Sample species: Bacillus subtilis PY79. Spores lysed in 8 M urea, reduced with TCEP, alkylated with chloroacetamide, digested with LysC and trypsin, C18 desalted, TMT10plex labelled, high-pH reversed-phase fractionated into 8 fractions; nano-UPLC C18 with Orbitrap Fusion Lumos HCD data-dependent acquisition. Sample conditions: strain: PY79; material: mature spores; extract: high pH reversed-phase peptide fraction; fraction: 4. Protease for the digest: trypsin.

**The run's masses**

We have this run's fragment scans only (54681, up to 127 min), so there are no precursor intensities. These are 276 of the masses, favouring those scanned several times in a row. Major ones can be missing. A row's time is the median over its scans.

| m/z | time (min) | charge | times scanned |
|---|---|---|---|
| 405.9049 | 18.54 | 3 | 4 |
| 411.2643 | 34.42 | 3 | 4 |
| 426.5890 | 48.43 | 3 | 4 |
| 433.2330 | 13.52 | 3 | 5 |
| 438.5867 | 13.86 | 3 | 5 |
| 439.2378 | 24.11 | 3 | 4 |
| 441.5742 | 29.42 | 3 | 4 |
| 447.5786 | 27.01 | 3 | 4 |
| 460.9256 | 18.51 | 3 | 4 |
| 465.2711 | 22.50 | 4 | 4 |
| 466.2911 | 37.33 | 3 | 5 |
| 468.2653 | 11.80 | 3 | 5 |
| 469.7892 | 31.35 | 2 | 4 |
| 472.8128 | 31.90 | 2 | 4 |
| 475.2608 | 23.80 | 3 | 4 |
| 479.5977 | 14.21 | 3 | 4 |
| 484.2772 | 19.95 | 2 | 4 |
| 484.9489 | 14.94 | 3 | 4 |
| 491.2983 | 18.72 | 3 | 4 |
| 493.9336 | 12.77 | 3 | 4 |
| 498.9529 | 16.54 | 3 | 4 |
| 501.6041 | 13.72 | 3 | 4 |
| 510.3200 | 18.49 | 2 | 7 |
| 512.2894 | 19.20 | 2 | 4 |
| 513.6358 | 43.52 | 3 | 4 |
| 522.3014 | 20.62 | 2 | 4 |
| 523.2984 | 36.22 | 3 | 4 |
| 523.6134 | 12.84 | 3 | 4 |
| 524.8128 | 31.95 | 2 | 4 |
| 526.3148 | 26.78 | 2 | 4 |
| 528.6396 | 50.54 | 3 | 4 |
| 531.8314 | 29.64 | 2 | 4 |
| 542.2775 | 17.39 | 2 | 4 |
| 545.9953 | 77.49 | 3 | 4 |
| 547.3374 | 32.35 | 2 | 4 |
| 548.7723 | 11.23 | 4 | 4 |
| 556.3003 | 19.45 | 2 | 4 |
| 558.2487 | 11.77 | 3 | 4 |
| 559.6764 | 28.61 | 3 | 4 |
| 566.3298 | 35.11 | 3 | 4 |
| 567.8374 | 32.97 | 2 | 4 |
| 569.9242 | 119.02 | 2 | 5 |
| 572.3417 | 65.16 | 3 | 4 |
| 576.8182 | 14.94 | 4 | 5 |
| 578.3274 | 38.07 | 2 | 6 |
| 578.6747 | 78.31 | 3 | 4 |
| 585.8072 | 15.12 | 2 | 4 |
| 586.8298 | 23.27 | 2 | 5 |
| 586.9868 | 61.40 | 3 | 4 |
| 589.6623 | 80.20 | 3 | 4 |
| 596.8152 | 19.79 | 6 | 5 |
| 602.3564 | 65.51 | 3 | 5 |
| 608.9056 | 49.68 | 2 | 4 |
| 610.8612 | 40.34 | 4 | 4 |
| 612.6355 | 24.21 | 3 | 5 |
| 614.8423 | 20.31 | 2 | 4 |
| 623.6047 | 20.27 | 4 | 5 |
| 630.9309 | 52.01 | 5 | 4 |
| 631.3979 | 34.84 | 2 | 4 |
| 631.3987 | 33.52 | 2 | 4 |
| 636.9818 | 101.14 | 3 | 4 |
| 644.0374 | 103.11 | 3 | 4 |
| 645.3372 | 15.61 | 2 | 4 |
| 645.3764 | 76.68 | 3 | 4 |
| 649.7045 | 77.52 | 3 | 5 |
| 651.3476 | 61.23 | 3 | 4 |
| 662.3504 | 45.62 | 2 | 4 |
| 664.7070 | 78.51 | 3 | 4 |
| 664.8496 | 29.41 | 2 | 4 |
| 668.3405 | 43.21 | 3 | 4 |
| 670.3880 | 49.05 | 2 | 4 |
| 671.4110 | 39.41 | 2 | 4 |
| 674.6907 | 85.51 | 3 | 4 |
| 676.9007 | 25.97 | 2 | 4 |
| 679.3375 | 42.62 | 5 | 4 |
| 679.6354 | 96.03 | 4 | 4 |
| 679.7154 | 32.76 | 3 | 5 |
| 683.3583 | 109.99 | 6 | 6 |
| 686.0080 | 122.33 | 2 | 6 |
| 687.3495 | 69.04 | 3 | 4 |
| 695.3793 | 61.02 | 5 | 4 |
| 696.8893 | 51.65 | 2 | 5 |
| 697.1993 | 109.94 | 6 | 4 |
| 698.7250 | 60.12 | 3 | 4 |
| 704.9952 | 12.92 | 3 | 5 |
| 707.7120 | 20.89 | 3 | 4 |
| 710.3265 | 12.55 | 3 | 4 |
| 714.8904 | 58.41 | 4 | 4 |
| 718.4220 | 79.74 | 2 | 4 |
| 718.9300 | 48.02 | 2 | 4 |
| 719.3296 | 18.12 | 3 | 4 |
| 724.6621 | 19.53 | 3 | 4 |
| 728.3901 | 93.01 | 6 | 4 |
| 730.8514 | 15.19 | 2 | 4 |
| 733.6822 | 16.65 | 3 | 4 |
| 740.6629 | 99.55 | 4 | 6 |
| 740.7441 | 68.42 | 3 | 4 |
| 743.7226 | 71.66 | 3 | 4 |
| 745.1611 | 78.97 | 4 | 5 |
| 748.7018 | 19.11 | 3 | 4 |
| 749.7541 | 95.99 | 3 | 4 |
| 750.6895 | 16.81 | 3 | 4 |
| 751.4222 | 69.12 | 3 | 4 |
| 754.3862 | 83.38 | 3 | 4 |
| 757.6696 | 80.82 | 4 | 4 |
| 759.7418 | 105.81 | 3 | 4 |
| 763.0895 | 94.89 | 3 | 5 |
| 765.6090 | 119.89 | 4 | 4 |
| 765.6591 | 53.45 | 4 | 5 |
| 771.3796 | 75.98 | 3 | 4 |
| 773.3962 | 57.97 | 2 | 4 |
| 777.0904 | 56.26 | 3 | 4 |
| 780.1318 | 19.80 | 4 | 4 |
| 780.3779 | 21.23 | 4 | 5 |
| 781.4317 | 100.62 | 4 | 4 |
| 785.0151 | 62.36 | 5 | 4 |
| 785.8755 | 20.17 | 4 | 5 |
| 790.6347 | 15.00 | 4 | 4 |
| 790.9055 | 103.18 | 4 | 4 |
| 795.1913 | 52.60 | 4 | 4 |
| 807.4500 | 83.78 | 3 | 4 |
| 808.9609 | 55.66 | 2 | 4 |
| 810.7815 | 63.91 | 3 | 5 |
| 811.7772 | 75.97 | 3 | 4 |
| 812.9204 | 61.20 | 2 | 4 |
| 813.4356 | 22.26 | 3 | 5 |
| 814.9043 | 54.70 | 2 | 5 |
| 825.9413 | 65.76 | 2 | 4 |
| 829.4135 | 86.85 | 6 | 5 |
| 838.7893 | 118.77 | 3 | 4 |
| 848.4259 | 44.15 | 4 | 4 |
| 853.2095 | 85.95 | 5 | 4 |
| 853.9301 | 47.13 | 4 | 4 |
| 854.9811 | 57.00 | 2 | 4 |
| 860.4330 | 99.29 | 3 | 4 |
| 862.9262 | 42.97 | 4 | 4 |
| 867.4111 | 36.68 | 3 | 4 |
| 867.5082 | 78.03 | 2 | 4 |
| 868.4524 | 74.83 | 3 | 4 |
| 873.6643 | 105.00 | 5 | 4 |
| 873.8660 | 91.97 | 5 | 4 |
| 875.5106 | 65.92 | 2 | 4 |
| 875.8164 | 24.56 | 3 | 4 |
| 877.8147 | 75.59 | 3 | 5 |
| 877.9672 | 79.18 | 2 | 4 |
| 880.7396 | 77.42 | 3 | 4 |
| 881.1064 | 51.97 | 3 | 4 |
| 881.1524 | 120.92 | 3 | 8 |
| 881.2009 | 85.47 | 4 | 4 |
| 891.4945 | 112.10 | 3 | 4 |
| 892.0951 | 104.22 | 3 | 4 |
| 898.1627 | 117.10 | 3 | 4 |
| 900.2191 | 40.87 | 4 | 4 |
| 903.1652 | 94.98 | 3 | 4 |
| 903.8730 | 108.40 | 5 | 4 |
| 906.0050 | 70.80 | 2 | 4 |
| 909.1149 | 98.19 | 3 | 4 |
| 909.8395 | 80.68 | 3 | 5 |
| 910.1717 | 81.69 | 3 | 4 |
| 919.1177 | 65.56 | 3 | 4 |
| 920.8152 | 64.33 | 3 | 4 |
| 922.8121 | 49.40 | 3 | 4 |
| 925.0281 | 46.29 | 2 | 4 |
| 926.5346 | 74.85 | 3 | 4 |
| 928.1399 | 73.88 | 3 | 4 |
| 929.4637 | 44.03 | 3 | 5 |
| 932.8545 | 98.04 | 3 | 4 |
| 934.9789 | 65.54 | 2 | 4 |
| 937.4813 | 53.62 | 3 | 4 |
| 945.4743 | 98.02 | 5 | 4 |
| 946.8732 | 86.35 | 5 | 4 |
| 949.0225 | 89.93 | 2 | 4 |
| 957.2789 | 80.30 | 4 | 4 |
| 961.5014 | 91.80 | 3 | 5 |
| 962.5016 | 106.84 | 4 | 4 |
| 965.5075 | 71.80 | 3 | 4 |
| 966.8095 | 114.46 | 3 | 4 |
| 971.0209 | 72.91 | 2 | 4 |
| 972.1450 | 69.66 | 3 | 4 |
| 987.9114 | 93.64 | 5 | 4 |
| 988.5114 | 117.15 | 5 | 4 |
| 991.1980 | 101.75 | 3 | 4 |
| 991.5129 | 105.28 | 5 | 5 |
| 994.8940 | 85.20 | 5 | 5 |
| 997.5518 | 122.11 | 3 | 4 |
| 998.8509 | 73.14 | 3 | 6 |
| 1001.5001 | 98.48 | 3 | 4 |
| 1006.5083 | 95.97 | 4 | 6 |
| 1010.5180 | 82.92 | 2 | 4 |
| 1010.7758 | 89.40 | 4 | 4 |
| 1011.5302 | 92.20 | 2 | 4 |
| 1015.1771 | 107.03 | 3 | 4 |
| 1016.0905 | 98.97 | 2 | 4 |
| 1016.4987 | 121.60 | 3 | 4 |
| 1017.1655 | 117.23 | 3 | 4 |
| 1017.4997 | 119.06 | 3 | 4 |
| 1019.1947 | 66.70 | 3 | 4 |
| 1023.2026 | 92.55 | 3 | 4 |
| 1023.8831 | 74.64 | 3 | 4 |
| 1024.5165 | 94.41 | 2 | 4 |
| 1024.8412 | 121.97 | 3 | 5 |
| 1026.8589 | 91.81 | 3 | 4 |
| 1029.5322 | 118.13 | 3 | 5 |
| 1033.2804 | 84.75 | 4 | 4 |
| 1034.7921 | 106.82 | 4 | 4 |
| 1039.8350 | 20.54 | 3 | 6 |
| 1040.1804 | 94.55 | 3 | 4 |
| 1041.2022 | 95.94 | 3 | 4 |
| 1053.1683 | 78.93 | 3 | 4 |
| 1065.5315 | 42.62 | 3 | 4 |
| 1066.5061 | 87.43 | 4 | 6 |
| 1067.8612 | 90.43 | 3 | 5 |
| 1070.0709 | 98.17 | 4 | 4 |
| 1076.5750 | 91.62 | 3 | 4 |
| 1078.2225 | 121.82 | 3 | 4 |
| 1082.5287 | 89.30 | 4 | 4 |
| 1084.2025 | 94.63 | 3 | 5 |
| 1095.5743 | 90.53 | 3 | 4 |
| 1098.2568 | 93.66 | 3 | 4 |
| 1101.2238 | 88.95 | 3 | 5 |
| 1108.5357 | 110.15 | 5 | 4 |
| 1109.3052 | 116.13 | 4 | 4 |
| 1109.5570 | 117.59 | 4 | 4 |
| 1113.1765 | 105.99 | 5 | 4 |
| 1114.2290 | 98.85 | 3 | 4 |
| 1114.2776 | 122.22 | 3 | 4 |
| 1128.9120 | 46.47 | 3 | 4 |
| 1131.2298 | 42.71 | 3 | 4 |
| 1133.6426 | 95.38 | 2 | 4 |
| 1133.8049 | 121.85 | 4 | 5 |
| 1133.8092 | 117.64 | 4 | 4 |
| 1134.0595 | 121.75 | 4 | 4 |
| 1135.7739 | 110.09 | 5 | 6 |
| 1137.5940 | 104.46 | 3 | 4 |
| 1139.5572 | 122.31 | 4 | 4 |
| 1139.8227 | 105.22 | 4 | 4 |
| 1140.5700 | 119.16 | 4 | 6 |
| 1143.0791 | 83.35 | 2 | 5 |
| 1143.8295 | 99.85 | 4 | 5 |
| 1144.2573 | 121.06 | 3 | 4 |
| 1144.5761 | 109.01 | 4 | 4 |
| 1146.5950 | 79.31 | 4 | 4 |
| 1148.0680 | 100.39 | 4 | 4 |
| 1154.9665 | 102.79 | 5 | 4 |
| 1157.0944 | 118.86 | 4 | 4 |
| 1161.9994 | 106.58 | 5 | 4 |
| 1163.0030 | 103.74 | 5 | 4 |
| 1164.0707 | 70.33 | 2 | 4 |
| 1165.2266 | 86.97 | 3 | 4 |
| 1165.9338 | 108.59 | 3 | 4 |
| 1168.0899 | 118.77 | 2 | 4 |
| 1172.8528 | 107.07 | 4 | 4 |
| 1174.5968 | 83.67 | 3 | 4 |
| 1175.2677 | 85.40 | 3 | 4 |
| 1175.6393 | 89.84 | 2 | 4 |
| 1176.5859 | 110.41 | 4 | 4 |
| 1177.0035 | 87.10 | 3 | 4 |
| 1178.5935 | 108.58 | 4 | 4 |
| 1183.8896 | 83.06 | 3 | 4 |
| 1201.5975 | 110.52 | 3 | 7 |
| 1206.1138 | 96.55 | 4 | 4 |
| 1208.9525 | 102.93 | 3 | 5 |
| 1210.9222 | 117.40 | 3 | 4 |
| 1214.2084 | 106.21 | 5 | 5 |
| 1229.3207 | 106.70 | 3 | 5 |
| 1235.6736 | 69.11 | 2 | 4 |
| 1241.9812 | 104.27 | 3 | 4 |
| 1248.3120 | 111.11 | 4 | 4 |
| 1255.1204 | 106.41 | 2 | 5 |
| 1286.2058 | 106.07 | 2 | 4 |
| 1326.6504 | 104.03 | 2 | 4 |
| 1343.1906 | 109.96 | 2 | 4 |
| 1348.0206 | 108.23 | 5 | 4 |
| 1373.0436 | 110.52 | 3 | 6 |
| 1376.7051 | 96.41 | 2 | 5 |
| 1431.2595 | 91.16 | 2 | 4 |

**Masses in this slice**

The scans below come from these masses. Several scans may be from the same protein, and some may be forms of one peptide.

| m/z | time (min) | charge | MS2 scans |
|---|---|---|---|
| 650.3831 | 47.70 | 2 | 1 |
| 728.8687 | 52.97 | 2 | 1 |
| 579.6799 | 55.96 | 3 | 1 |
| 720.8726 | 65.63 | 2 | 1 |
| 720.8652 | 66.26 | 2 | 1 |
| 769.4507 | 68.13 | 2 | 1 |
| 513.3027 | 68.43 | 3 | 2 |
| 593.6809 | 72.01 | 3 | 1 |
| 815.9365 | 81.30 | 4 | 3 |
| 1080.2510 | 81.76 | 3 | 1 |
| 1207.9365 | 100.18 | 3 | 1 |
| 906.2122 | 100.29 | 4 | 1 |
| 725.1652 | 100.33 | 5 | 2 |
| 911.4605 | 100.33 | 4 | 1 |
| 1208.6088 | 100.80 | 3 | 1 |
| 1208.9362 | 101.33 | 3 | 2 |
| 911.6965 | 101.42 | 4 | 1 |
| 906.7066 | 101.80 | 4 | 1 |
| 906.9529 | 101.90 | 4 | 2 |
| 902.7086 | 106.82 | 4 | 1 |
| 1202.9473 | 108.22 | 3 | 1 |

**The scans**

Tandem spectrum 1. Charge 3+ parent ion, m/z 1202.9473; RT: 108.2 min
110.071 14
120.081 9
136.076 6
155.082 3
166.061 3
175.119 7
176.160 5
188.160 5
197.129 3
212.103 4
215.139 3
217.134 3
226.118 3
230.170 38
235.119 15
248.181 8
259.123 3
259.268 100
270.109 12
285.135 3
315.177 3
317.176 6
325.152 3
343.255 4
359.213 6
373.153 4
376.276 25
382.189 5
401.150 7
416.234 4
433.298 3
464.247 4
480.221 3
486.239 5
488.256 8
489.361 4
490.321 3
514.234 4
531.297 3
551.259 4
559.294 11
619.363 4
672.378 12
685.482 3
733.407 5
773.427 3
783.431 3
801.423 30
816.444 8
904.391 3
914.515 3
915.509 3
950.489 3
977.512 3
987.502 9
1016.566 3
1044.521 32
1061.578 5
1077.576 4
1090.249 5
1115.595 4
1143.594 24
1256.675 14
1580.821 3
Top hit: [+229.1629]-EEALEWGVLPGDMIVPHFEFTVM[+15.9949]NNEK[+229.1629] as its M+1 isotope (more likely than not, 65%); [+229.1629]-EEALEWGVLPGDM[+15.9949]IVPHFEFTVMNNEK[+229.1629] as its M+1 isotope (less likely, 25%)
Fragment matches for the leading candidate: Imm-H (110.071), Imm-F (120.081), whole tag (230.170), PGD internal (270.109), b1 (359.213), EWG internal (373.153), y1 (376.276), PHF internal (382.189), PGDM internal (401.150), LEWG internal (486.239), b2 (488.256), PGDMI internal (514.234), a3 (531.297), b3 (559.294), y3 (619.363), b4 (672.378), y4 (733.407), a5 (773.427), b5 (801.423), y5-64 (816.444), y6-64 (915.509), b6 (987.502), y7-64 (1016.566), b7 (1044.521), a8 (1115.595), b8 (1143.594), b9 (1256.675)

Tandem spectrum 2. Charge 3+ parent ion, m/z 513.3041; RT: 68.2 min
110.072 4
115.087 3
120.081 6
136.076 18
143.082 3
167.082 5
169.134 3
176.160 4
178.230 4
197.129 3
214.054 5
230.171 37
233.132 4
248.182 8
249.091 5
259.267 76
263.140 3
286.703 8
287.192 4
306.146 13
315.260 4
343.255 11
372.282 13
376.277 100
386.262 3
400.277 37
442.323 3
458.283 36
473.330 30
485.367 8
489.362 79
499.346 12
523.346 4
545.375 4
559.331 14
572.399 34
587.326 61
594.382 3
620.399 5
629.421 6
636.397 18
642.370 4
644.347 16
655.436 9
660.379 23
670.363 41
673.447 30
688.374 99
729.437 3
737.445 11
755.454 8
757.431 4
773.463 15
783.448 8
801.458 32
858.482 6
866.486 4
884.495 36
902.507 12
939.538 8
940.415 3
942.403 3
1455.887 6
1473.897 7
Top hit: [+229.1629]-LDETLTM[+15.9949]LK[+229.1629] (almost certain, 99%)
Fragment matches: whole tag (230.171), TM[+15.9949] internal (249.091), a1 (315.260), b1 (343.255), y1 (376.277), b2 (458.283), y2 (489.362), a3 (559.331), y3-64 (572.399), b3 (587.326), y3 (636.397), a4 (660.379), b4-18 (670.363), y4-64 (673.447), b4 (688.374), y4 (737.445), a5 (773.463), b5-18 (783.448), b5 (801.458), b6-18 (884.495), b6 (902.507)

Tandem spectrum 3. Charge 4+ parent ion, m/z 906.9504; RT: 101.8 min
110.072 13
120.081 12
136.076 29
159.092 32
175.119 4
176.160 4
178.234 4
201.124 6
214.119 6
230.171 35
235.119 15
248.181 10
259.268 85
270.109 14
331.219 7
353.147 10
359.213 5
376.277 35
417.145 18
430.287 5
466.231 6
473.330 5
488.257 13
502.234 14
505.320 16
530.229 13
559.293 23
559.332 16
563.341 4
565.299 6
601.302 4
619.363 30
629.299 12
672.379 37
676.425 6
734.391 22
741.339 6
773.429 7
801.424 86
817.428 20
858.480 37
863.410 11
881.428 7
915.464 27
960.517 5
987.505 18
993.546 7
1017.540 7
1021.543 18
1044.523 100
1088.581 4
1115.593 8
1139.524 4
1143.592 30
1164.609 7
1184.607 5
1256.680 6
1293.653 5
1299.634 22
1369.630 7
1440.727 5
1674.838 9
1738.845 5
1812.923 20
Top hit: [+229.1629]-EEALEWGVFPGDMIVPHFEFTVMN[+0.9840]NEK[+229.1629] (highly likely, 85%)
Fragment matches: Imm-H (110.072), Imm-F (120.081), Imm-W (159.092), TV internal (201.124), whole tag (230.171), PH internal (235.119), PGD internal (270.109), a1 (331.219), b1 (359.213), y1 (376.277), b2 (488.257), y2 (505.320), b3 (559.293), y3 (619.363), b4 (672.379), y4 (734.391), a5 (773.429), b5 (801.424), b6 (987.505), b7 (1044.523), a8 (1115.593), b8 (1143.592)

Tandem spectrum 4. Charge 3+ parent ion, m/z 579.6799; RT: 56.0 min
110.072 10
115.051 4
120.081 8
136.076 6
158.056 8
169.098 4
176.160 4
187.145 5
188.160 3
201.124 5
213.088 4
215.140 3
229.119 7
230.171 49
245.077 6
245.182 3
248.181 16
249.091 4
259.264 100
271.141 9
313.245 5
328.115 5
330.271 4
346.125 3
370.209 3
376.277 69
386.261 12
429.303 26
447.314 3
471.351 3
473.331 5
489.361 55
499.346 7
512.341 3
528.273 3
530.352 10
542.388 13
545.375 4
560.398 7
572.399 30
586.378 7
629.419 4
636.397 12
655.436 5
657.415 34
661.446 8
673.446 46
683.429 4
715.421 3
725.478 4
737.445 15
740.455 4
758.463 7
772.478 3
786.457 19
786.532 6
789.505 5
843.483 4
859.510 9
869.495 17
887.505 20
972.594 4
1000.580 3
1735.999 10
Compared with scan 2, this peptide measures about 199.13 Da heavier. Shared peaks include that scan's y1, y2, y3 and y4. Moved by the same mass: scan 2's b1 to 542.388 (b3 here), b2 to 657.415 (b4 here), b3 to 786.457 (b5 here), b4 to 887.505 (b6 here).
Top hit: AK[+229.1629]LDETLTM[+15.9949]LK[+229.1629] (almost certain, 99%)
Fragment matches: whole tag (230.171), y2(2+) (245.182), DET-18 internal (328.115), DET internal (346.125), y1 (376.277), b2 (429.303), y2-18 (471.351), y2 (489.361), b3 (542.388), y3-64 (572.399), K[+229.1629]LD internal (586.378), a4 (629.419), y3 (636.397), b4 (657.415), y4-64 (673.446), K[+229.1629]LDE internal (715.421), y4 (737.445), a5 (758.463), b5 (786.457), y5-64 (786.532), a6 (859.510), b6-18 (869.495), b6 (887.505)

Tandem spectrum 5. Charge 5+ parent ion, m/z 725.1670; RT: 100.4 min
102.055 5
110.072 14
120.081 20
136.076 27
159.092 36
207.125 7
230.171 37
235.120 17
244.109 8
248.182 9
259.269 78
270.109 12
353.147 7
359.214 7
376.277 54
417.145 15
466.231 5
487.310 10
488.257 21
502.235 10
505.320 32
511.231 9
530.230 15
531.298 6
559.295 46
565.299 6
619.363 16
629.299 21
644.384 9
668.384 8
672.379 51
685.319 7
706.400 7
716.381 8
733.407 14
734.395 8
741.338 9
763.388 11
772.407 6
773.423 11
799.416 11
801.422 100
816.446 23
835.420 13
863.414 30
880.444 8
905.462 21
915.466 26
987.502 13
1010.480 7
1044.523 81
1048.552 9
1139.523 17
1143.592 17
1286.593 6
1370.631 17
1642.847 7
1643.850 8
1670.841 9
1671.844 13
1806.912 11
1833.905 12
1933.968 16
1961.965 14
Top hit: [+229.1629]-EEALEWGVLPGDM[+15.9949]IVPHFEFTVM[+15.9949]NNEK[+229.1629] (almost certain, 99%)
Fragment matches: Imm-E (102.055), Imm-H (110.072), Imm-F (120.081), Imm-W (159.092), PH-28 internal (207.125), whole tag (230.171), PH internal (235.120), WG internal (244.109), PGD internal (270.109), b1 (359.214), y1 (376.277), PGDM[+15.9949] internal (417.145), y2-18 (487.310), b2 (488.257), y2 (505.320), PHFE internal (511.231), PGDM[+15.9949]I internal (530.230), a3 (531.298), b3 (559.295), y3 (619.363), PGDM[+15.9949]IV internal (629.299), a4 (644.384), b4 (672.379), y4-17 (716.381), y4 (733.407), a5 (773.423), b5 (801.422), y5-64 (816.446), y5-17 (863.414), y5 (880.444), b6 (987.502), b7 (1044.523), b8 (1143.592)

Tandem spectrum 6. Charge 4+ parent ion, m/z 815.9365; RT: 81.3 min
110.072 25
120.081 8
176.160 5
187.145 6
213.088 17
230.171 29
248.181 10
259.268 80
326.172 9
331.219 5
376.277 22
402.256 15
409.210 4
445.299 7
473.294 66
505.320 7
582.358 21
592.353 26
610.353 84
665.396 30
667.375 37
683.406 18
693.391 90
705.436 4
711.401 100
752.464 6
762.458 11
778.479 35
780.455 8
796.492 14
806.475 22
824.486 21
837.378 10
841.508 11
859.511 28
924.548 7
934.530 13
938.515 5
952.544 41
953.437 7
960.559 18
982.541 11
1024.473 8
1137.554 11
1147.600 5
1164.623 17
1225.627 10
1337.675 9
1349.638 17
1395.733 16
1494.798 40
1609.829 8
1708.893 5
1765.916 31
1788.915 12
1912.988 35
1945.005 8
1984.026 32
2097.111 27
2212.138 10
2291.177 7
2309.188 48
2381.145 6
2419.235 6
Top hit: [+229.1629]-TAAHTIQPDIAFGVDVGIAGDTPGISEK[+229.1629] and a sodium ion in place of a proton (+21.982 Da), position not fixed by the fragments (highly likely, 90%)
Fragment matches: Imm-H (110.072), Imm-F (120.081), PD internal (213.088), whole tag (230.171), PDI internal (326.172), b1 (331.219), y1 (376.277), b2 (402.256), a3 (445.299), b3 (473.294), y2 (505.320), a4 (582.358), y3 (592.353), b4 (610.353), a5 (683.406), b5-18 (693.391), y4 (705.436), b5 (711.401), y5 (762.458), a6 (796.492), b6-18 (806.475), b6 (824.486), y6-18 (841.508), y6 (859.511), a7 (924.548), b7-18 (934.530), b7 (952.544), y7 (960.559), y9-17 (1137.554), b9-17 (1147.600), b9 (1164.623), y10 (1225.627), y12 (1395.733), y13 (1494.798), y14 (1609.829), y15 (1708.893), y16 (1765.916), y17 (1912.988), y18 (1984.026), y19 (2097.111), y20 (2212.138), y21-18 (2291.177), y21 (2309.188), y22-18 (2419.235)

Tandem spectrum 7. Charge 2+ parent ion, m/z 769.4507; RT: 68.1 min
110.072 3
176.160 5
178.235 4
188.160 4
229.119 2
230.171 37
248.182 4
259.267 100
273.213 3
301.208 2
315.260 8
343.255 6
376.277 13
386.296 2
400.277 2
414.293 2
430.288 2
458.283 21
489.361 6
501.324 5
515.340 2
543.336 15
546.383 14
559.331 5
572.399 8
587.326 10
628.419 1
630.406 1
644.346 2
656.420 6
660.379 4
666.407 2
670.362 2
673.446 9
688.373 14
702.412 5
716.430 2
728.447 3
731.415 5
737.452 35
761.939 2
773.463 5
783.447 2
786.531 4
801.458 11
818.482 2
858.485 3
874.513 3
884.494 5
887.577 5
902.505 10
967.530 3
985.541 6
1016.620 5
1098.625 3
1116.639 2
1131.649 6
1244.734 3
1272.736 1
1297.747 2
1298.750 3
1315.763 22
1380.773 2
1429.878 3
The same neutral mass as scan 2, in a different charge state and at about the same time. Recurring here: that scan's b2, b3, b4, b5, b6, y1, y2 and y4.
Top hit: [+229.1629]-LDETLTM[+15.9949]LK[+229.1629] (almost certain, 99%)
Fragment matches: whole tag (230.171), a1 (315.260), b1 (343.255), y1 (376.277), a2 (430.288), b2 (458.283), y2 (489.361), a3 (559.331), y3-64 (572.399), b3 (587.326), a4 (660.379), b4-18 (670.362), y4-64 (673.446), b4 (688.373), y4 (737.452), a5 (773.463), b5-18 (783.447), y5-64 (786.531), b5 (801.458), a6 (874.513), b6-18 (884.494), y6-64 (887.577), b6 (902.505), b7-64 (985.541), y7-64 (1016.620), b8-64 (1098.625), y8-64 (1131.649)

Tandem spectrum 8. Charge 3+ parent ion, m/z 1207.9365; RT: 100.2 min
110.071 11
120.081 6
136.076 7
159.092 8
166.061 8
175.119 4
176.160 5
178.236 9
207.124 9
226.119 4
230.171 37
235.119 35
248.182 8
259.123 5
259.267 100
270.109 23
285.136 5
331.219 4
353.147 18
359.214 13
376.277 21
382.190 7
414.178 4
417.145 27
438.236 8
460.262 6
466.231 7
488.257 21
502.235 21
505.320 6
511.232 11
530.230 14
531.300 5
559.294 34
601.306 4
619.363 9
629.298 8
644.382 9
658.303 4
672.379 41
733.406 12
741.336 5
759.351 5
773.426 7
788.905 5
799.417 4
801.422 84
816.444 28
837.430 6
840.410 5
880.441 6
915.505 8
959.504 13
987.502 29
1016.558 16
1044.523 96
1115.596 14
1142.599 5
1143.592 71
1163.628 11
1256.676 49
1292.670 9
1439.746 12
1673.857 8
Same neutral mass as scan 5, at another charge and at about the same time. The peaks in common include scan 5's b6, b7, b8, y1, y2, y3, y4 and y5.
Top hit: [+229.1629]-EEALEWGVLPGDM[+15.9949]IVPHFEFTVM[+15.9949]NNEK[+229.1629] (almost certain, 98%)
Fragment matches: Imm-H (110.071), Imm-F (120.081), Imm-W (159.092), PH-28 internal (207.124), whole tag (230.171), PH internal (235.119), PGD internal (270.109), HF internal (285.136), a1 (331.219), b1 (359.214), y1 (376.277), PHF internal (382.190), HFE internal (414.178), PGDM[+15.9949] internal (417.145), a2 (460.262), b2 (488.257), y2 (505.320), PHFE internal (511.232), PGDM[+15.9949]I internal (530.230), a3 (531.300), b3 (559.294), y3 (619.363), PGDM[+15.9949]IV internal (629.298), a4 (644.382), PHFEF internal (658.303), b4 (672.379), y4 (733.406), PHFEFT internal (759.351), a5 (773.426), b5 (801.422), y5-64 (816.444), y5 (880.441), a6 (959.504), b6 (987.502), y7-64 (1016.558), b7 (1044.523), a8 (1115.596), b8 (1143.592), y8-64 (1163.628), b9 (1256.676), y9-64 (1292.670), y10-64 (1439.746), y12-64 (1673.857)

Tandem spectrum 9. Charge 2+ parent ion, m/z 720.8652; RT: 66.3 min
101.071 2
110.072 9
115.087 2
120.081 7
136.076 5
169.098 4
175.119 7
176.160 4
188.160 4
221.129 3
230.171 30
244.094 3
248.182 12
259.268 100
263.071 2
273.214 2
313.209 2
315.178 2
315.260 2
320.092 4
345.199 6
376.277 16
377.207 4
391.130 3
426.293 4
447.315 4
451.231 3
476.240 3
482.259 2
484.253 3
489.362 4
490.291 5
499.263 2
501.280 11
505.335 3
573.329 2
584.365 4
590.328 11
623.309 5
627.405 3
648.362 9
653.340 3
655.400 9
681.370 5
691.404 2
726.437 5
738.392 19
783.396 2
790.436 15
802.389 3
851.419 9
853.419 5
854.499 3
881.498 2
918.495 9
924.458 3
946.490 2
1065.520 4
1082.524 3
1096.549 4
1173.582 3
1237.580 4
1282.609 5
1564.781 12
Top hit: [+229.1629]-DMFIDIGASSR (highly likely, 90%)
Fragment matches: Imm-F (120.081), y1 (175.119), whole tag (230.171), b1 (345.199), b2 (476.240), y6 (590.328), b3 (623.309), b5 (851.419), b6-18 (946.490), y10 (1096.549)

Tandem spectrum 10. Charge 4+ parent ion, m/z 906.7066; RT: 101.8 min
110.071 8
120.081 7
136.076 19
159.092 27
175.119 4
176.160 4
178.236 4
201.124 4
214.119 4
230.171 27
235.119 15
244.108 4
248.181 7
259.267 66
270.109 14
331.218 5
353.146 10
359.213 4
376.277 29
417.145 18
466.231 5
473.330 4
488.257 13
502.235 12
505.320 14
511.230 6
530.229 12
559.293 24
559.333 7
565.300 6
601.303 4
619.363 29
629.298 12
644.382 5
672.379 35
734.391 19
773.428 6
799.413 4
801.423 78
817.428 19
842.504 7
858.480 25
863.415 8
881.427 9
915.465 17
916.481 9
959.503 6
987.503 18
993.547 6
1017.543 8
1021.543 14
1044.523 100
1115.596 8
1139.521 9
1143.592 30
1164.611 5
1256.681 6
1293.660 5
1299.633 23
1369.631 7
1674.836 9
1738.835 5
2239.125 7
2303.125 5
Relative to scan 3, the neutral mass is about 0.98 Da lighter. The peaks in common include that scan's b4, b5, b6, b7, b8, y1, y2 and y3.
Top hit: [+229.1629]-EEALEWGVFPGDMIVPHFEFTVMNNEK[+229.1629] (highly likely, 90%)
Fragment matches: Imm-H (110.071), Imm-F (120.081), Imm-W (159.092), TV internal (201.124), whole tag (230.171), PH internal (235.119), WG internal (244.108), PGD internal (270.109), a1 (331.218), b1 (359.213), y1 (376.277), b2 (488.257), y2 (505.320), PHFE internal (511.230), b3 (559.293), y3 (619.363), a4 (644.382), b4 (672.379), a5 (773.428), b5 (801.423), a6 (959.503), b6 (987.503), b7 (1044.523), a8 (1115.596), b8 (1143.592)

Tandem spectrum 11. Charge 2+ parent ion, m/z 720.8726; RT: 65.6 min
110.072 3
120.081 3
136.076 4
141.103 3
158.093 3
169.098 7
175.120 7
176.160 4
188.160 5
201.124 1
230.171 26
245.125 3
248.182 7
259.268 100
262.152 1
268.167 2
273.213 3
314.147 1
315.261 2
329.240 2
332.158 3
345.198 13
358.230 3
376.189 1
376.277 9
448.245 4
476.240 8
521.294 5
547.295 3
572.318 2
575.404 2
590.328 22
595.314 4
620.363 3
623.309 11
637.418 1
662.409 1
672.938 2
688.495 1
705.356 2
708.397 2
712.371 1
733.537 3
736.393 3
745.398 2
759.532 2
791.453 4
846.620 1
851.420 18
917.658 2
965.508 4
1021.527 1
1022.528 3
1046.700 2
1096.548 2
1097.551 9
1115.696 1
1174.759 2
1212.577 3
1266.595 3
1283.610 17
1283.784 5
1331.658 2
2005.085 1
Same precursor as scan 9. The peaks in common include that scan's b1, b2, b3, b5, y1, y6 and y10.
Top hit: [+229.1629]-DMFIDIGASSR (almost certain, 99%)
Fragment matches: Imm-F (120.081), y1-17 (158.093), y1 (175.120), whole tag (230.171), y2-17 (245.125), y2 (262.152), y3-17 (332.158), b1 (345.198), FID internal (376.189), a2 (448.245), b2 (476.240), y6-18 (572.318), y6 (590.328), a3 (595.314), b3 (623.309), y7 (705.356), a4 (708.397), b4 (736.393), b5 (851.420), y9 (965.508), b7 (1021.527), y10 (1096.548)

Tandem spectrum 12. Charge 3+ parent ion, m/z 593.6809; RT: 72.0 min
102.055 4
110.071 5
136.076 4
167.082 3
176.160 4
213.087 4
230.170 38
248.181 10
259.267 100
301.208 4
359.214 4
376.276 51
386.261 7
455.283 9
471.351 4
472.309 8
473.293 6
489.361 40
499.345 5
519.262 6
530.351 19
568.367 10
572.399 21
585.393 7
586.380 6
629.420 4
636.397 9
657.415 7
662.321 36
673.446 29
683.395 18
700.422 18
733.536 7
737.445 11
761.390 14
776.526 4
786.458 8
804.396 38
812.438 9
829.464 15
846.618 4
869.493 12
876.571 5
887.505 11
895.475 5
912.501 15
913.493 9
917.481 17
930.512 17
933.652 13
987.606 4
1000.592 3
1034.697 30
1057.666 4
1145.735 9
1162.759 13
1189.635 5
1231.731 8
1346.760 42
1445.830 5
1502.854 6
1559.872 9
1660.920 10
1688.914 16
Compared with scan 4, this peptide measures about 42.00 Da heavier. Recurring here: scan 4's y1, y2, y3 and y4.
Top hit: [+42.0106]-AK[+229.1629]LDETLTM[+15.9949]LK[+229.1629] (highly likely, 90%)
Fragment matches: Imm-E (102.055), whole tag (230.170), y1 (376.276), y2-18 (471.351), y2 (489.361), y3-64 (572.399), y3 (636.397), y4-64 (673.446), y4 (737.445), b6-17 (912.501)

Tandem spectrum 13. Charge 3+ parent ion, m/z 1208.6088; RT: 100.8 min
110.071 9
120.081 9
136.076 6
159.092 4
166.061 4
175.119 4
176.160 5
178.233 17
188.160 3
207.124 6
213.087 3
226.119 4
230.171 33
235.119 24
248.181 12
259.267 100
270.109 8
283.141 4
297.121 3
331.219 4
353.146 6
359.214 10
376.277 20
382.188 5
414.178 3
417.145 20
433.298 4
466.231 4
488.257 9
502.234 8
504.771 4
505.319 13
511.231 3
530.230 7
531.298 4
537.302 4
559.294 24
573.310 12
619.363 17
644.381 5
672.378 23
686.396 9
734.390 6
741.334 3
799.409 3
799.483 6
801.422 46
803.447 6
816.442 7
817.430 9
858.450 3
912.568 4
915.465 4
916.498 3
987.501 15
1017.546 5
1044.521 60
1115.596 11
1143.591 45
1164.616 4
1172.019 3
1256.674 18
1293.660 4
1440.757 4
The same neutral mass as scan 10, in a different charge state. Shared peaks include scan 10's b4, b5, b6, b7, b8, y1, y2 and y3.
Top hit: [+229.1629]-EEALEWGVFPGDMIVPHFEFTVMNNEK[+229.1629] (highly likely, 90%)
Fragment matches: Imm-H (110.071), Imm-F (120.081), Imm-W (159.092), PH-28 internal (207.124), whole tag (230.171), PH internal (235.119), PGD internal (270.109), a1 (331.219), b1 (359.214), y1 (376.277), PHF internal (382.188), HFE internal (414.178), b2 (488.257), y2 (505.319), PHFE internal (511.231), a3 (531.298), b3 (559.294), y3 (619.363), a4 (644.381), b4 (672.378), b5 (801.422), b6 (987.501), b7 (1044.521), a8 (1115.596), b8 (1143.591)

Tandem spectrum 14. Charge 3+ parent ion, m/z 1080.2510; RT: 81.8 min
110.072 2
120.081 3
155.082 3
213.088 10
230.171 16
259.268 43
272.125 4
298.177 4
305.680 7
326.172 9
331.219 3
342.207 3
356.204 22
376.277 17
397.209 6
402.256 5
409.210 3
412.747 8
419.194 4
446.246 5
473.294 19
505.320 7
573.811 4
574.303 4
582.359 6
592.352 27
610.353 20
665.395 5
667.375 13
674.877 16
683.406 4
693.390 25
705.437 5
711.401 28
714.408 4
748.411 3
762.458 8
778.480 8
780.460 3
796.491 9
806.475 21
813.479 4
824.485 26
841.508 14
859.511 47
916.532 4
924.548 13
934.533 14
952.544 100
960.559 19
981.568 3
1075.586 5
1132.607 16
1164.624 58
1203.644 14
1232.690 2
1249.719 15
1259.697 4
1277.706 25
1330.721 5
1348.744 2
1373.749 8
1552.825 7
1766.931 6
Against scan 6, the neutral mass is about 21.99 Da lighter. Shared peaks include that scan's b9, y1, y2, y3, y4, y5, y6 and y7. Moved by the same mass: that scan's y10 to 1203.644, y12 to 1373.749.
Top hit: [+229.1629]-TAAHTIQPDIAFGVDVGIAGDTPGISEK[+229.1629] (almost certain, 99%)
Fragment matches: Imm-H (110.072), Imm-F (120.081), PG internal (155.082), PD internal (213.088), whole tag (230.171), GVD internal (272.125), b4(2+) (305.680), PDI internal (326.172), b1 (331.219), b5(2+) (356.204), y1 (376.277), PDIA internal (397.209), b2 (402.256), b6(2+) (412.747), FGVD internal (419.194), b3 (473.294), y2 (505.320), b9-18(2+) (573.811), b9-17(2+) (574.303), a4 (582.359), y3 (592.352), b4 (610.353), b11(2+) (674.877), a5 (683.406), b5-18 (693.390), y4 (705.437), b5 (711.401), b12(2+) (748.411), y5 (762.458), a6 (796.491), b6-18 (806.475), b6 (824.485), y6-18 (841.508), y6 (859.511), a7 (924.548), b7-18 (934.533), b7 (952.544), y7 (960.559), y8 (1075.586), y9 (1132.607), b9 (1164.624), y10 (1203.644), a10 (1249.719), b10-18 (1259.697), b10 (1277.706), b11 (1348.744), y12 (1373.749), b13 (1552.825), b15 (1766.931)

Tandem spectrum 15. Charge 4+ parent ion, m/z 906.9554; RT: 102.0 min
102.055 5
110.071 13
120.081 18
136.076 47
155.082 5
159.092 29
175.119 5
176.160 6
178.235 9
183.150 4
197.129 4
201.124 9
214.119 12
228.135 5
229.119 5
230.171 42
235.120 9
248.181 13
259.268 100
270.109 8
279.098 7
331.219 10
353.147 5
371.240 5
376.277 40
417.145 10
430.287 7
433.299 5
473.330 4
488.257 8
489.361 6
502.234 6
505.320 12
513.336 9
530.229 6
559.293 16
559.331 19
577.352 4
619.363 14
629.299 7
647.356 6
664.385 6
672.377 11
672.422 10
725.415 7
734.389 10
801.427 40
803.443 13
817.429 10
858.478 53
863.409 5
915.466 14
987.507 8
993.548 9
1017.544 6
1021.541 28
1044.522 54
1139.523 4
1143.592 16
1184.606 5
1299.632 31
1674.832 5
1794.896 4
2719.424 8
Same precursor as scan 3 and at about the same time. The peaks in common include scan 3's b5, b6, b7, b8, y1, y2, y3 and y4.
Top hit: [+229.1629]-EEALEWGVFPGDMIVPHFEFTVMN[+0.9840]NEK[+229.1629] (about even, 60%); [+229.1629]-EEALEWGVFPGDMIVPHFEFTVMNNEK[+229.1629] as its M+1 isotope (less likely, 30%)
Fragment matches for the leading candidate: Imm-E (102.055), Imm-H (110.071), Imm-F (120.081), Imm-W (159.092), whole tag (230.171), PGD internal (270.109), a1 (331.219), y1 (376.277), b2 (488.257), y2 (505.320), b3 (559.293), y3 (619.363), b4 (672.377), y4 (734.389), b5 (801.427), b6 (987.507), b7 (1044.522), b8 (1143.592)

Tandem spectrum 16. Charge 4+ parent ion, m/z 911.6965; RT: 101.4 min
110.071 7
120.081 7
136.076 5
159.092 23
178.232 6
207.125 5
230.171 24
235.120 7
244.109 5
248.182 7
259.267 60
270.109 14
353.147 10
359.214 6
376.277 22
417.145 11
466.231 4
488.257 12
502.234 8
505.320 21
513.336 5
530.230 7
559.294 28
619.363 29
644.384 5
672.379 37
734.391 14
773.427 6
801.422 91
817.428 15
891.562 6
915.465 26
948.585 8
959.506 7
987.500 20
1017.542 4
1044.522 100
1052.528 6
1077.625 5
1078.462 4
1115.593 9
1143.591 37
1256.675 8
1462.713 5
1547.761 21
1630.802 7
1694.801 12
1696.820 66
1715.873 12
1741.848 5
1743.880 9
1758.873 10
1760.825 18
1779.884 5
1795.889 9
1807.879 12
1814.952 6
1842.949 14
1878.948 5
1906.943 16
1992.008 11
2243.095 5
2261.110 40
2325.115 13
Relative to scan 5, this peptide measures about 21.96 Da heavier. Shared peaks include that scan's b4, b5, b6, b7, b8, y1, y2 and y3.
Top hit: [+229.1629]-EEALEWGVLPGDMIVPHFEFTVM[+15.9949]NNEK[+229.1629] with a potassium ion in place of a proton (+37.956 Da); the site is not settled (more likely than not, 80%); [+229.1629]-EEALEWGVLPGDM[+15.9949]IVPHFEFTVMNNEK[+229.1629] with a potassium ion in place of a proton (+37.956 Da); the site is not settled (less likely, 5%)
Fragment matches for the leading candidate: Imm-H (110.071), Imm-F (120.081), Imm-W (159.092), PH-28 internal (207.125), whole tag (230.171), PH internal (235.120), WG internal (244.109), b1 (359.214), y1 (376.277), b2 (488.257), y2 (505.320), b3 (559.294), y3 (619.363), a4 (644.384), b4 (672.379), a5 (773.427), b5 (801.422), a6 (959.506), b6 (987.500), b7 (1044.522), a8 (1115.593), b8 (1143.591), b9 (1256.675), b15 (1906.943)

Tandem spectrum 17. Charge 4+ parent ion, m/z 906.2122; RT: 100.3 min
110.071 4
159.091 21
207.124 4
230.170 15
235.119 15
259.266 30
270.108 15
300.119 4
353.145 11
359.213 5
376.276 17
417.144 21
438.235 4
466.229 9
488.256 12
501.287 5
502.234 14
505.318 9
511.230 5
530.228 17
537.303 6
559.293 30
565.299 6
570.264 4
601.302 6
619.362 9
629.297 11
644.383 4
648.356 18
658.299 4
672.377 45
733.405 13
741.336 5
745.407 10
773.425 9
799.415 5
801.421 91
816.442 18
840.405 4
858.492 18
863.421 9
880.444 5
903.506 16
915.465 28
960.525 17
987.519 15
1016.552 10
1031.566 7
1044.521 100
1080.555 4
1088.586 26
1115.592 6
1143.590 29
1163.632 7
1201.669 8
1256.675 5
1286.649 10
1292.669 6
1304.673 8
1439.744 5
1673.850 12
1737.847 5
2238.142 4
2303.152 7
The same neutral mass as scan 5, in a different charge state and at about the same time. The peaks in common include that scan's b5, b7, b8, y1, y2, y3, y4 and y5.
Top hit: [+229.1629]-EEALEWGVLPGDM[+15.9949]IVPHFEFTVM[+15.9949]NNEK[+229.1629] (highly likely, 90%)
Fragment matches: Imm-H (110.071), Imm-W (159.091), PH-28 internal (207.124), whole tag (230.170), PH internal (235.119), PGD internal (270.108), b1 (359.213), y1 (376.276), PGDM[+15.9949] internal (417.144), b2 (488.256), y2 (505.318), PHFE internal (511.230), PGDM[+15.9949]I internal (530.228), b3 (559.293), y3 (619.362), PGDM[+15.9949]IV internal (629.297), a4 (644.383), PHFEF internal (658.299), b4 (672.377), y4 (733.405), a5 (773.425), b5 (801.421), y5-64 (816.442), y5-17 (863.421), y5 (880.444), y7-64 (1016.552), b7 (1044.521), y7 (1080.555), a8 (1115.592), b8 (1143.590), y8-64 (1163.632), b9 (1256.675), y9-64 (1292.669), y10-64 (1439.744), y12-64 (1673.850), y12 (1737.847)

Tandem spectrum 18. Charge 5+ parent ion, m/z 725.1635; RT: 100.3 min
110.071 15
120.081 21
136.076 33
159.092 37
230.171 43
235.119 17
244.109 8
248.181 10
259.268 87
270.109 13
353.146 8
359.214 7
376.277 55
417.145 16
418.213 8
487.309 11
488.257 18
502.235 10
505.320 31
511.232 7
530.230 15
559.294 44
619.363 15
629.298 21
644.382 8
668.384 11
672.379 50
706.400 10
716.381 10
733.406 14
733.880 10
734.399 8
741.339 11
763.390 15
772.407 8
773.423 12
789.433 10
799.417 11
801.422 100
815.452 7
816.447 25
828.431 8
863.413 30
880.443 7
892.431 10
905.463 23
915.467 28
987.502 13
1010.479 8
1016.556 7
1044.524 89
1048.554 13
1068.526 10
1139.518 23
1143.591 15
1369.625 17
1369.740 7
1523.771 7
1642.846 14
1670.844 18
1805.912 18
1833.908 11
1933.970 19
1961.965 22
The same neutral mass as scan 8, at another charge and at about the same time. Shared peaks include that scan's b6, b7, b8, y1, y2, y3, y4 and y5.
Top hit: [+229.1629]-EEALEWGVLPGDM[+15.9949]IVPHFEFTVM[+15.9949]NNEK[+229.1629] (almost certain, 99%)
Fragment matches: Imm-H (110.071), Imm-F (120.081), Imm-W (159.092), whole tag (230.171), PH internal (235.119), WG internal (244.109), PGD internal (270.109), b1 (359.214), y1 (376.277), PGDM[+15.9949] internal (417.145), y2-18 (487.309), b2 (488.257), y2 (505.320), PHFE internal (511.232), PGDM[+15.9949]I internal (530.230), b3 (559.294), y3 (619.363), PGDM[+15.9949]IV internal (629.298), a4 (644.382), b4 (672.379), y4-17 (716.381), y4 (733.406), a5 (773.423), b5 (801.422), y5-64 (816.447), y5-17 (863.413), y5 (880.443), b6 (987.502), y7-64 (1016.556), b7 (1044.524), b8 (1143.591)

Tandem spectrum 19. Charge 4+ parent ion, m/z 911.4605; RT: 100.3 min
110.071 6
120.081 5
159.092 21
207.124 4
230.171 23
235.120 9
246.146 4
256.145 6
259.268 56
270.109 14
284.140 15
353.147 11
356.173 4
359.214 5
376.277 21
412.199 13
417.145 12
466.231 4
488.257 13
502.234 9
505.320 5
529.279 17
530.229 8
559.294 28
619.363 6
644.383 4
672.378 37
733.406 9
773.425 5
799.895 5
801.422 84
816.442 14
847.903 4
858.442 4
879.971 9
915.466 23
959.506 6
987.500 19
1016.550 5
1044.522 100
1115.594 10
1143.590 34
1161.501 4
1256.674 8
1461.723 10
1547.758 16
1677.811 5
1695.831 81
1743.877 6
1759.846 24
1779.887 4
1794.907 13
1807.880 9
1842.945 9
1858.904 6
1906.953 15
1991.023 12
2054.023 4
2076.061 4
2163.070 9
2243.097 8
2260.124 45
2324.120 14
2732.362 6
Top hit: [+229.1629]-EEALEWGVFPGDMIVPHFEFTVM[+15.9949]NNEK[+229.1629] as its M+3 isotope (more likely than not, 75%); [+229.1629]-EEALEWGVFPGDM[+15.9949]IVPHFEFTVMNNEK[+229.1629] as its M+3 isotope (less likely, 15%)
Fragment matches for the leading candidate: Imm-H (110.071), Imm-F (120.081), Imm-W (159.092), whole tag (230.171), PGD internal (270.109), b1 (359.214), y1 (376.277), b2 (488.257), y2 (505.320), b3 (559.294), y3 (619.363), a4 (644.383), b4 (672.378), y4 (733.406), a5 (773.425), b5 (801.422), y5-64 (816.442), a6 (959.506), b6 (987.500), b7 (1044.522), a8 (1115.594), b8 (1143.590)

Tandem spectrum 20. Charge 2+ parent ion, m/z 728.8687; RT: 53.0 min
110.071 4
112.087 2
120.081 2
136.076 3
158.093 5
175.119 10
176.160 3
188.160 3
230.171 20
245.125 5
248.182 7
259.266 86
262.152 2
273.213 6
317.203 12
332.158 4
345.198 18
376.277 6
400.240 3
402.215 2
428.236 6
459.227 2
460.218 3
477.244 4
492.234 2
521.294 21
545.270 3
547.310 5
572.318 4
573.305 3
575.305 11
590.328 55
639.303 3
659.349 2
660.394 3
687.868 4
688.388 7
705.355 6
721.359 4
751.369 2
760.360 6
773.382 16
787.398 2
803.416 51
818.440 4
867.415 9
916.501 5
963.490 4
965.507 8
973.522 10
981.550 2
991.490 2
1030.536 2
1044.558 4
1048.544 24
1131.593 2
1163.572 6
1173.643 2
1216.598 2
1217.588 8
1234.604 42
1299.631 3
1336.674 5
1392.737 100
Compared with scan 11, this peptide measures about 15.99 Da heavier. The peaks in common include that scan's b1, y1, y2, y6, y7 and y9. Moved by the same mass: scan 11's b2 to 492.234, b3 to 639.303, b5 to 867.415.
Top hit: [+229.1629]-DM[+15.9949]FIDIGASSR (almost certain, 99%)
Fragment matches: Imm-R-17 (112.087), Imm-F (120.081), y1-17 (158.093), y1 (175.119), whole tag (230.171), y2-17 (245.125), y2 (262.152), a1 (317.203), y3-17 (332.158), b1 (345.198), y4-18 (402.215), b2-64 (428.236), y5-17 (460.218), y5 (477.244), b2 (492.234), y6-18 (572.318), y6-17 (573.305), b3-64 (575.305), y6 (590.328), b3 (639.303), b4-64 (688.388), y7 (705.355), b5-64 (803.416), y8 (818.440), b5 (867.415), b6-64 (916.501), y9 (965.507), b7-64 (973.522), b8-64 (1044.558), y10-64 (1048.544), b9-64 (1131.593)

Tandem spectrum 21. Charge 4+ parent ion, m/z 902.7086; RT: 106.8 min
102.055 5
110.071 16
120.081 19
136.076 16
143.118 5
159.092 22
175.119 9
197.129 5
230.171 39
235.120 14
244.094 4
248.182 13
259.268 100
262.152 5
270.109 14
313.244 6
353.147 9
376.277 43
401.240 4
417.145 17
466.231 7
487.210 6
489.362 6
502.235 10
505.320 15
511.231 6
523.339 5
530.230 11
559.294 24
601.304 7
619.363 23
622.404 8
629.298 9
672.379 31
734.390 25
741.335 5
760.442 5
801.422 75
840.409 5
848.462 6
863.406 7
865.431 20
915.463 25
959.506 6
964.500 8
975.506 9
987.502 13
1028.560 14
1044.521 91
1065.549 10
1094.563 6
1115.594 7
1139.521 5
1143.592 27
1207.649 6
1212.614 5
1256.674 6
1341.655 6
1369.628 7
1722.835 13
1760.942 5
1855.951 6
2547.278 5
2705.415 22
Top hit: [+229.1629]-EEALEWGVLPGDM[+15.9949]IVPHFEFTVMN[+0.9840]NEK[+229.1629] as its M+1 isotope (highly likely, 90%)
Fragment matches: Imm-E (102.055), Imm-H (110.071), Imm-F (120.081), Imm-W (159.092), VP internal (197.129), whole tag (230.171), PH internal (235.120), NE internal (244.094), PGD internal (270.109), y1 (376.277), PGDM[+15.9949] internal (417.145), y2 (505.320), PHFE internal (511.231), PGDM[+15.9949]I internal (530.230), b3 (559.294), y3 (619.363), PGDM[+15.9949]IV internal (629.298), b4 (672.379), y4 (734.390), b5 (801.422), y5 (865.431), a6 (959.506), y6 (964.500), b6 (987.502), b7 (1044.521), y7 (1065.549), a8 (1115.594), b8 (1143.592), y8 (1212.614), b9 (1256.674), y9 (1341.655), y12 (1722.835)

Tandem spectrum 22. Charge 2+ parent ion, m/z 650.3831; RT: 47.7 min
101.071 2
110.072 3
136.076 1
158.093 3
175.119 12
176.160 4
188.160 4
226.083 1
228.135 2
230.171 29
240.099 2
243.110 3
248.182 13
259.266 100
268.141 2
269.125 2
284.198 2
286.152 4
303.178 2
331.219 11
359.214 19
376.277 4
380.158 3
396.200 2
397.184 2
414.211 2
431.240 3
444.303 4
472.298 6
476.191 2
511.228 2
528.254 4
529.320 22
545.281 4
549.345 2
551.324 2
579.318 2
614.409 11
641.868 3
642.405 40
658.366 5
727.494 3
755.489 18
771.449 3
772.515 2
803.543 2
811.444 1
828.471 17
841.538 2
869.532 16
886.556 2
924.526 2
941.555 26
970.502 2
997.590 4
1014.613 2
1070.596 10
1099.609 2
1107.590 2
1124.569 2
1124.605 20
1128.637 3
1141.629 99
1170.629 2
Top hit: [+229.1629]-ELGLLNQQR (almost certain, 99%)
Fragment matches: Imm-Q (101.071), y1-17 (158.093), y1 (175.119), whole tag (230.171), LGL internal (284.198), y2-17 (286.152), y2 (303.178), a1 (331.219), b1 (359.214), y3-17 (414.211), y3 (431.240), a2 (444.303), b2 (472.298), y4-17 (528.254), b3 (529.320), y4 (545.281), a4 (614.409), precursor-17(2+) (641.868), b4 (642.405), y5 (658.366), a5 (727.494), b5 (755.489), y6 (771.449), y7-17 (811.444), y7 (828.471), a6 (841.538), b6 (869.532), y8-17 (924.526), y8 (941.555), b7 (997.590)

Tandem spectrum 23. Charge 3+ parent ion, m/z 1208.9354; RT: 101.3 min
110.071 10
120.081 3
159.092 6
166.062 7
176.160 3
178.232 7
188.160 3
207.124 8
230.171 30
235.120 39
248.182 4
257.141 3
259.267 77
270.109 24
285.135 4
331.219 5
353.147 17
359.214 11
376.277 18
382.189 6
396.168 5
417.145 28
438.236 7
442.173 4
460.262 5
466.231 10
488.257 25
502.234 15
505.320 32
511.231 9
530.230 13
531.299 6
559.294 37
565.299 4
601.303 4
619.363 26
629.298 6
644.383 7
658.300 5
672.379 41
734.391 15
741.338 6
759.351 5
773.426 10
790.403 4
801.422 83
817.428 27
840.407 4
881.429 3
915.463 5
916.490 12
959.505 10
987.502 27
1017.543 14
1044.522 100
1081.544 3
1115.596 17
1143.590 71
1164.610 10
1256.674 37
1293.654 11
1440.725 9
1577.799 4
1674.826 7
The same neutral mass as scan 3, in a different charge state and at about the same time. The peaks in common include scan 3's b5, b6, b7, b8, y1, y2, y3 and y4.
Top hit: [+229.1629]-EEALEWGVFPGDMIVPHFEFTVMN[+0.9840]NEK[+229.1629] (highly likely, 85%)
Fragment matches: Imm-H (110.071), Imm-F (120.081), Imm-W (159.092), PH-28 internal (207.124), whole tag (230.171), PH internal (235.120), HF-28 internal (257.141), PGD internal (270.109), HF internal (285.135), a1 (331.219), b1 (359.214), y1 (376.277), PHF internal (382.189), a2 (460.262), b2 (488.257), y2 (505.320), PHFE internal (511.231), a3 (531.299), b3 (559.294), y3 (619.363), a4 (644.383), PHFEF internal (658.300), b4 (672.379), y4 (734.391), PHFEFT internal (759.351), a5 (773.426), b5 (801.422), a6 (959.505), b6 (987.502), b7 (1044.522), a8 (1115.596), b8 (1143.590)

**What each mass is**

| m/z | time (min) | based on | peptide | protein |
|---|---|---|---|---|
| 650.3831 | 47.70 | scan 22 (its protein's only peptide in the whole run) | [+229.1629]-ELGLLNQQR | nupC (rests on one peptide) |
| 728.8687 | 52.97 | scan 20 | [+229.1629]-DM[+15.9949]FIDIGASSR | ysdC |
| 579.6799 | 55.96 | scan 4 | AK[+229.1629]LDETLTM[+15.9949]LK[+229.1629] | ysdC |
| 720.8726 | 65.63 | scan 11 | [+229.1629]-DMFIDIGASSR | ysdC |
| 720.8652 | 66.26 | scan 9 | [+229.1629]-DMFIDIGASSR | ysdC |
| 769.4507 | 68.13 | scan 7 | [+229.1629]-LDETLTM[+15.9949]LK[+229.1629] | ysdC |
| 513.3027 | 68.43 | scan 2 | [+229.1629]-LDETLTM[+15.9949]LK[+229.1629] | ysdC |
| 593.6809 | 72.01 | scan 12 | [+42.0106]-AK[+229.1629]LDETLTM[+15.9949]LK[+229.1629] | ysdC |
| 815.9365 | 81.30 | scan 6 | [+229.1629]-TAAHTIQPDIAFGVDVGIAGDTPGISEK[+229.1629] and a sodium ion in place of a proton (+21.982 Da), position not fixed by the fragments | ysdC |
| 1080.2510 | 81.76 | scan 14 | [+229.1629]-TAAHTIQPDIAFGVDVGIAGDTPGISEK[+229.1629] | ysdC |
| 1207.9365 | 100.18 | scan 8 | [+229.1629]-EEALEWGVLPGDM[+15.9949]IVPHFEFTVM[+15.9949]NNEK[+229.1629] | ysdC |
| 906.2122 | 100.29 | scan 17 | [+229.1629]-EEALEWGVLPGDM[+15.9949]IVPHFEFTVM[+15.9949]NNEK[+229.1629] | ysdC |
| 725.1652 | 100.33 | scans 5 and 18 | [+229.1629]-EEALEWGVLPGDM[+15.9949]IVPHFEFTVM[+15.9949]NNEK[+229.1629] | ysdC |
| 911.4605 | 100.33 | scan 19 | [+229.1629]-EEALEWGVFPGDMIVPHFEFTVM[+15.9949]NNEK[+229.1629] as its M+3 isotope (site uncertain) | a variant or close relative of ysdC |
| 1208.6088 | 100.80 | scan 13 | [+229.1629]-EEALEWGVFPGDMIVPHFEFTVMNNEK[+229.1629] | a variant or close relative of ysdC |
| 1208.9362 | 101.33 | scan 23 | [+229.1629]-EEALEWGVFPGDMIVPHFEFTVMN[+0.9840]NEK[+229.1629] | a variant or close relative of ysdC |
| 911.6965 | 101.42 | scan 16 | [+229.1629]-EEALEWGVLPGDMIVPHFEFTVM[+15.9949]NNEK[+229.1629] with a potassium ion in place of a proton (+37.956 Da); the site is not settled (site uncertain) | ysdC |
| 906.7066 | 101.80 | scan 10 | [+229.1629]-EEALEWGVFPGDMIVPHFEFTVMNNEK[+229.1629] | a variant or close relative of ysdC |
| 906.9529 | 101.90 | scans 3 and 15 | [+229.1629]-EEALEWGVFPGDMIVPHFEFTVMN[+0.9840]NEK[+229.1629] | a variant or close relative of ysdC |
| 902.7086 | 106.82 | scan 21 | [+229.1629]-EEALEWGVLPGDM[+15.9949]IVPHFEFTVMN[+0.9840]NEK[+229.1629] as its M+1 isotope | ysdC |
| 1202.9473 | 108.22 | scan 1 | [+229.1629]-EEALEWGVLPGDMIVPHFEFTVM[+15.9949]NNEK[+229.1629] as its M+1 isotope (site uncertain) | ysdC |

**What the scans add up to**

- Scans 1, 2, 3, 4, 5, 6, 7, 8, 9, 10, 11, 12, 13, 14, 15, 16, 17, 18, 19, 20, 21 and 23: 6 peptides of Putative aminopeptidase YsdC (ysdC, P94521) or of its close relatives.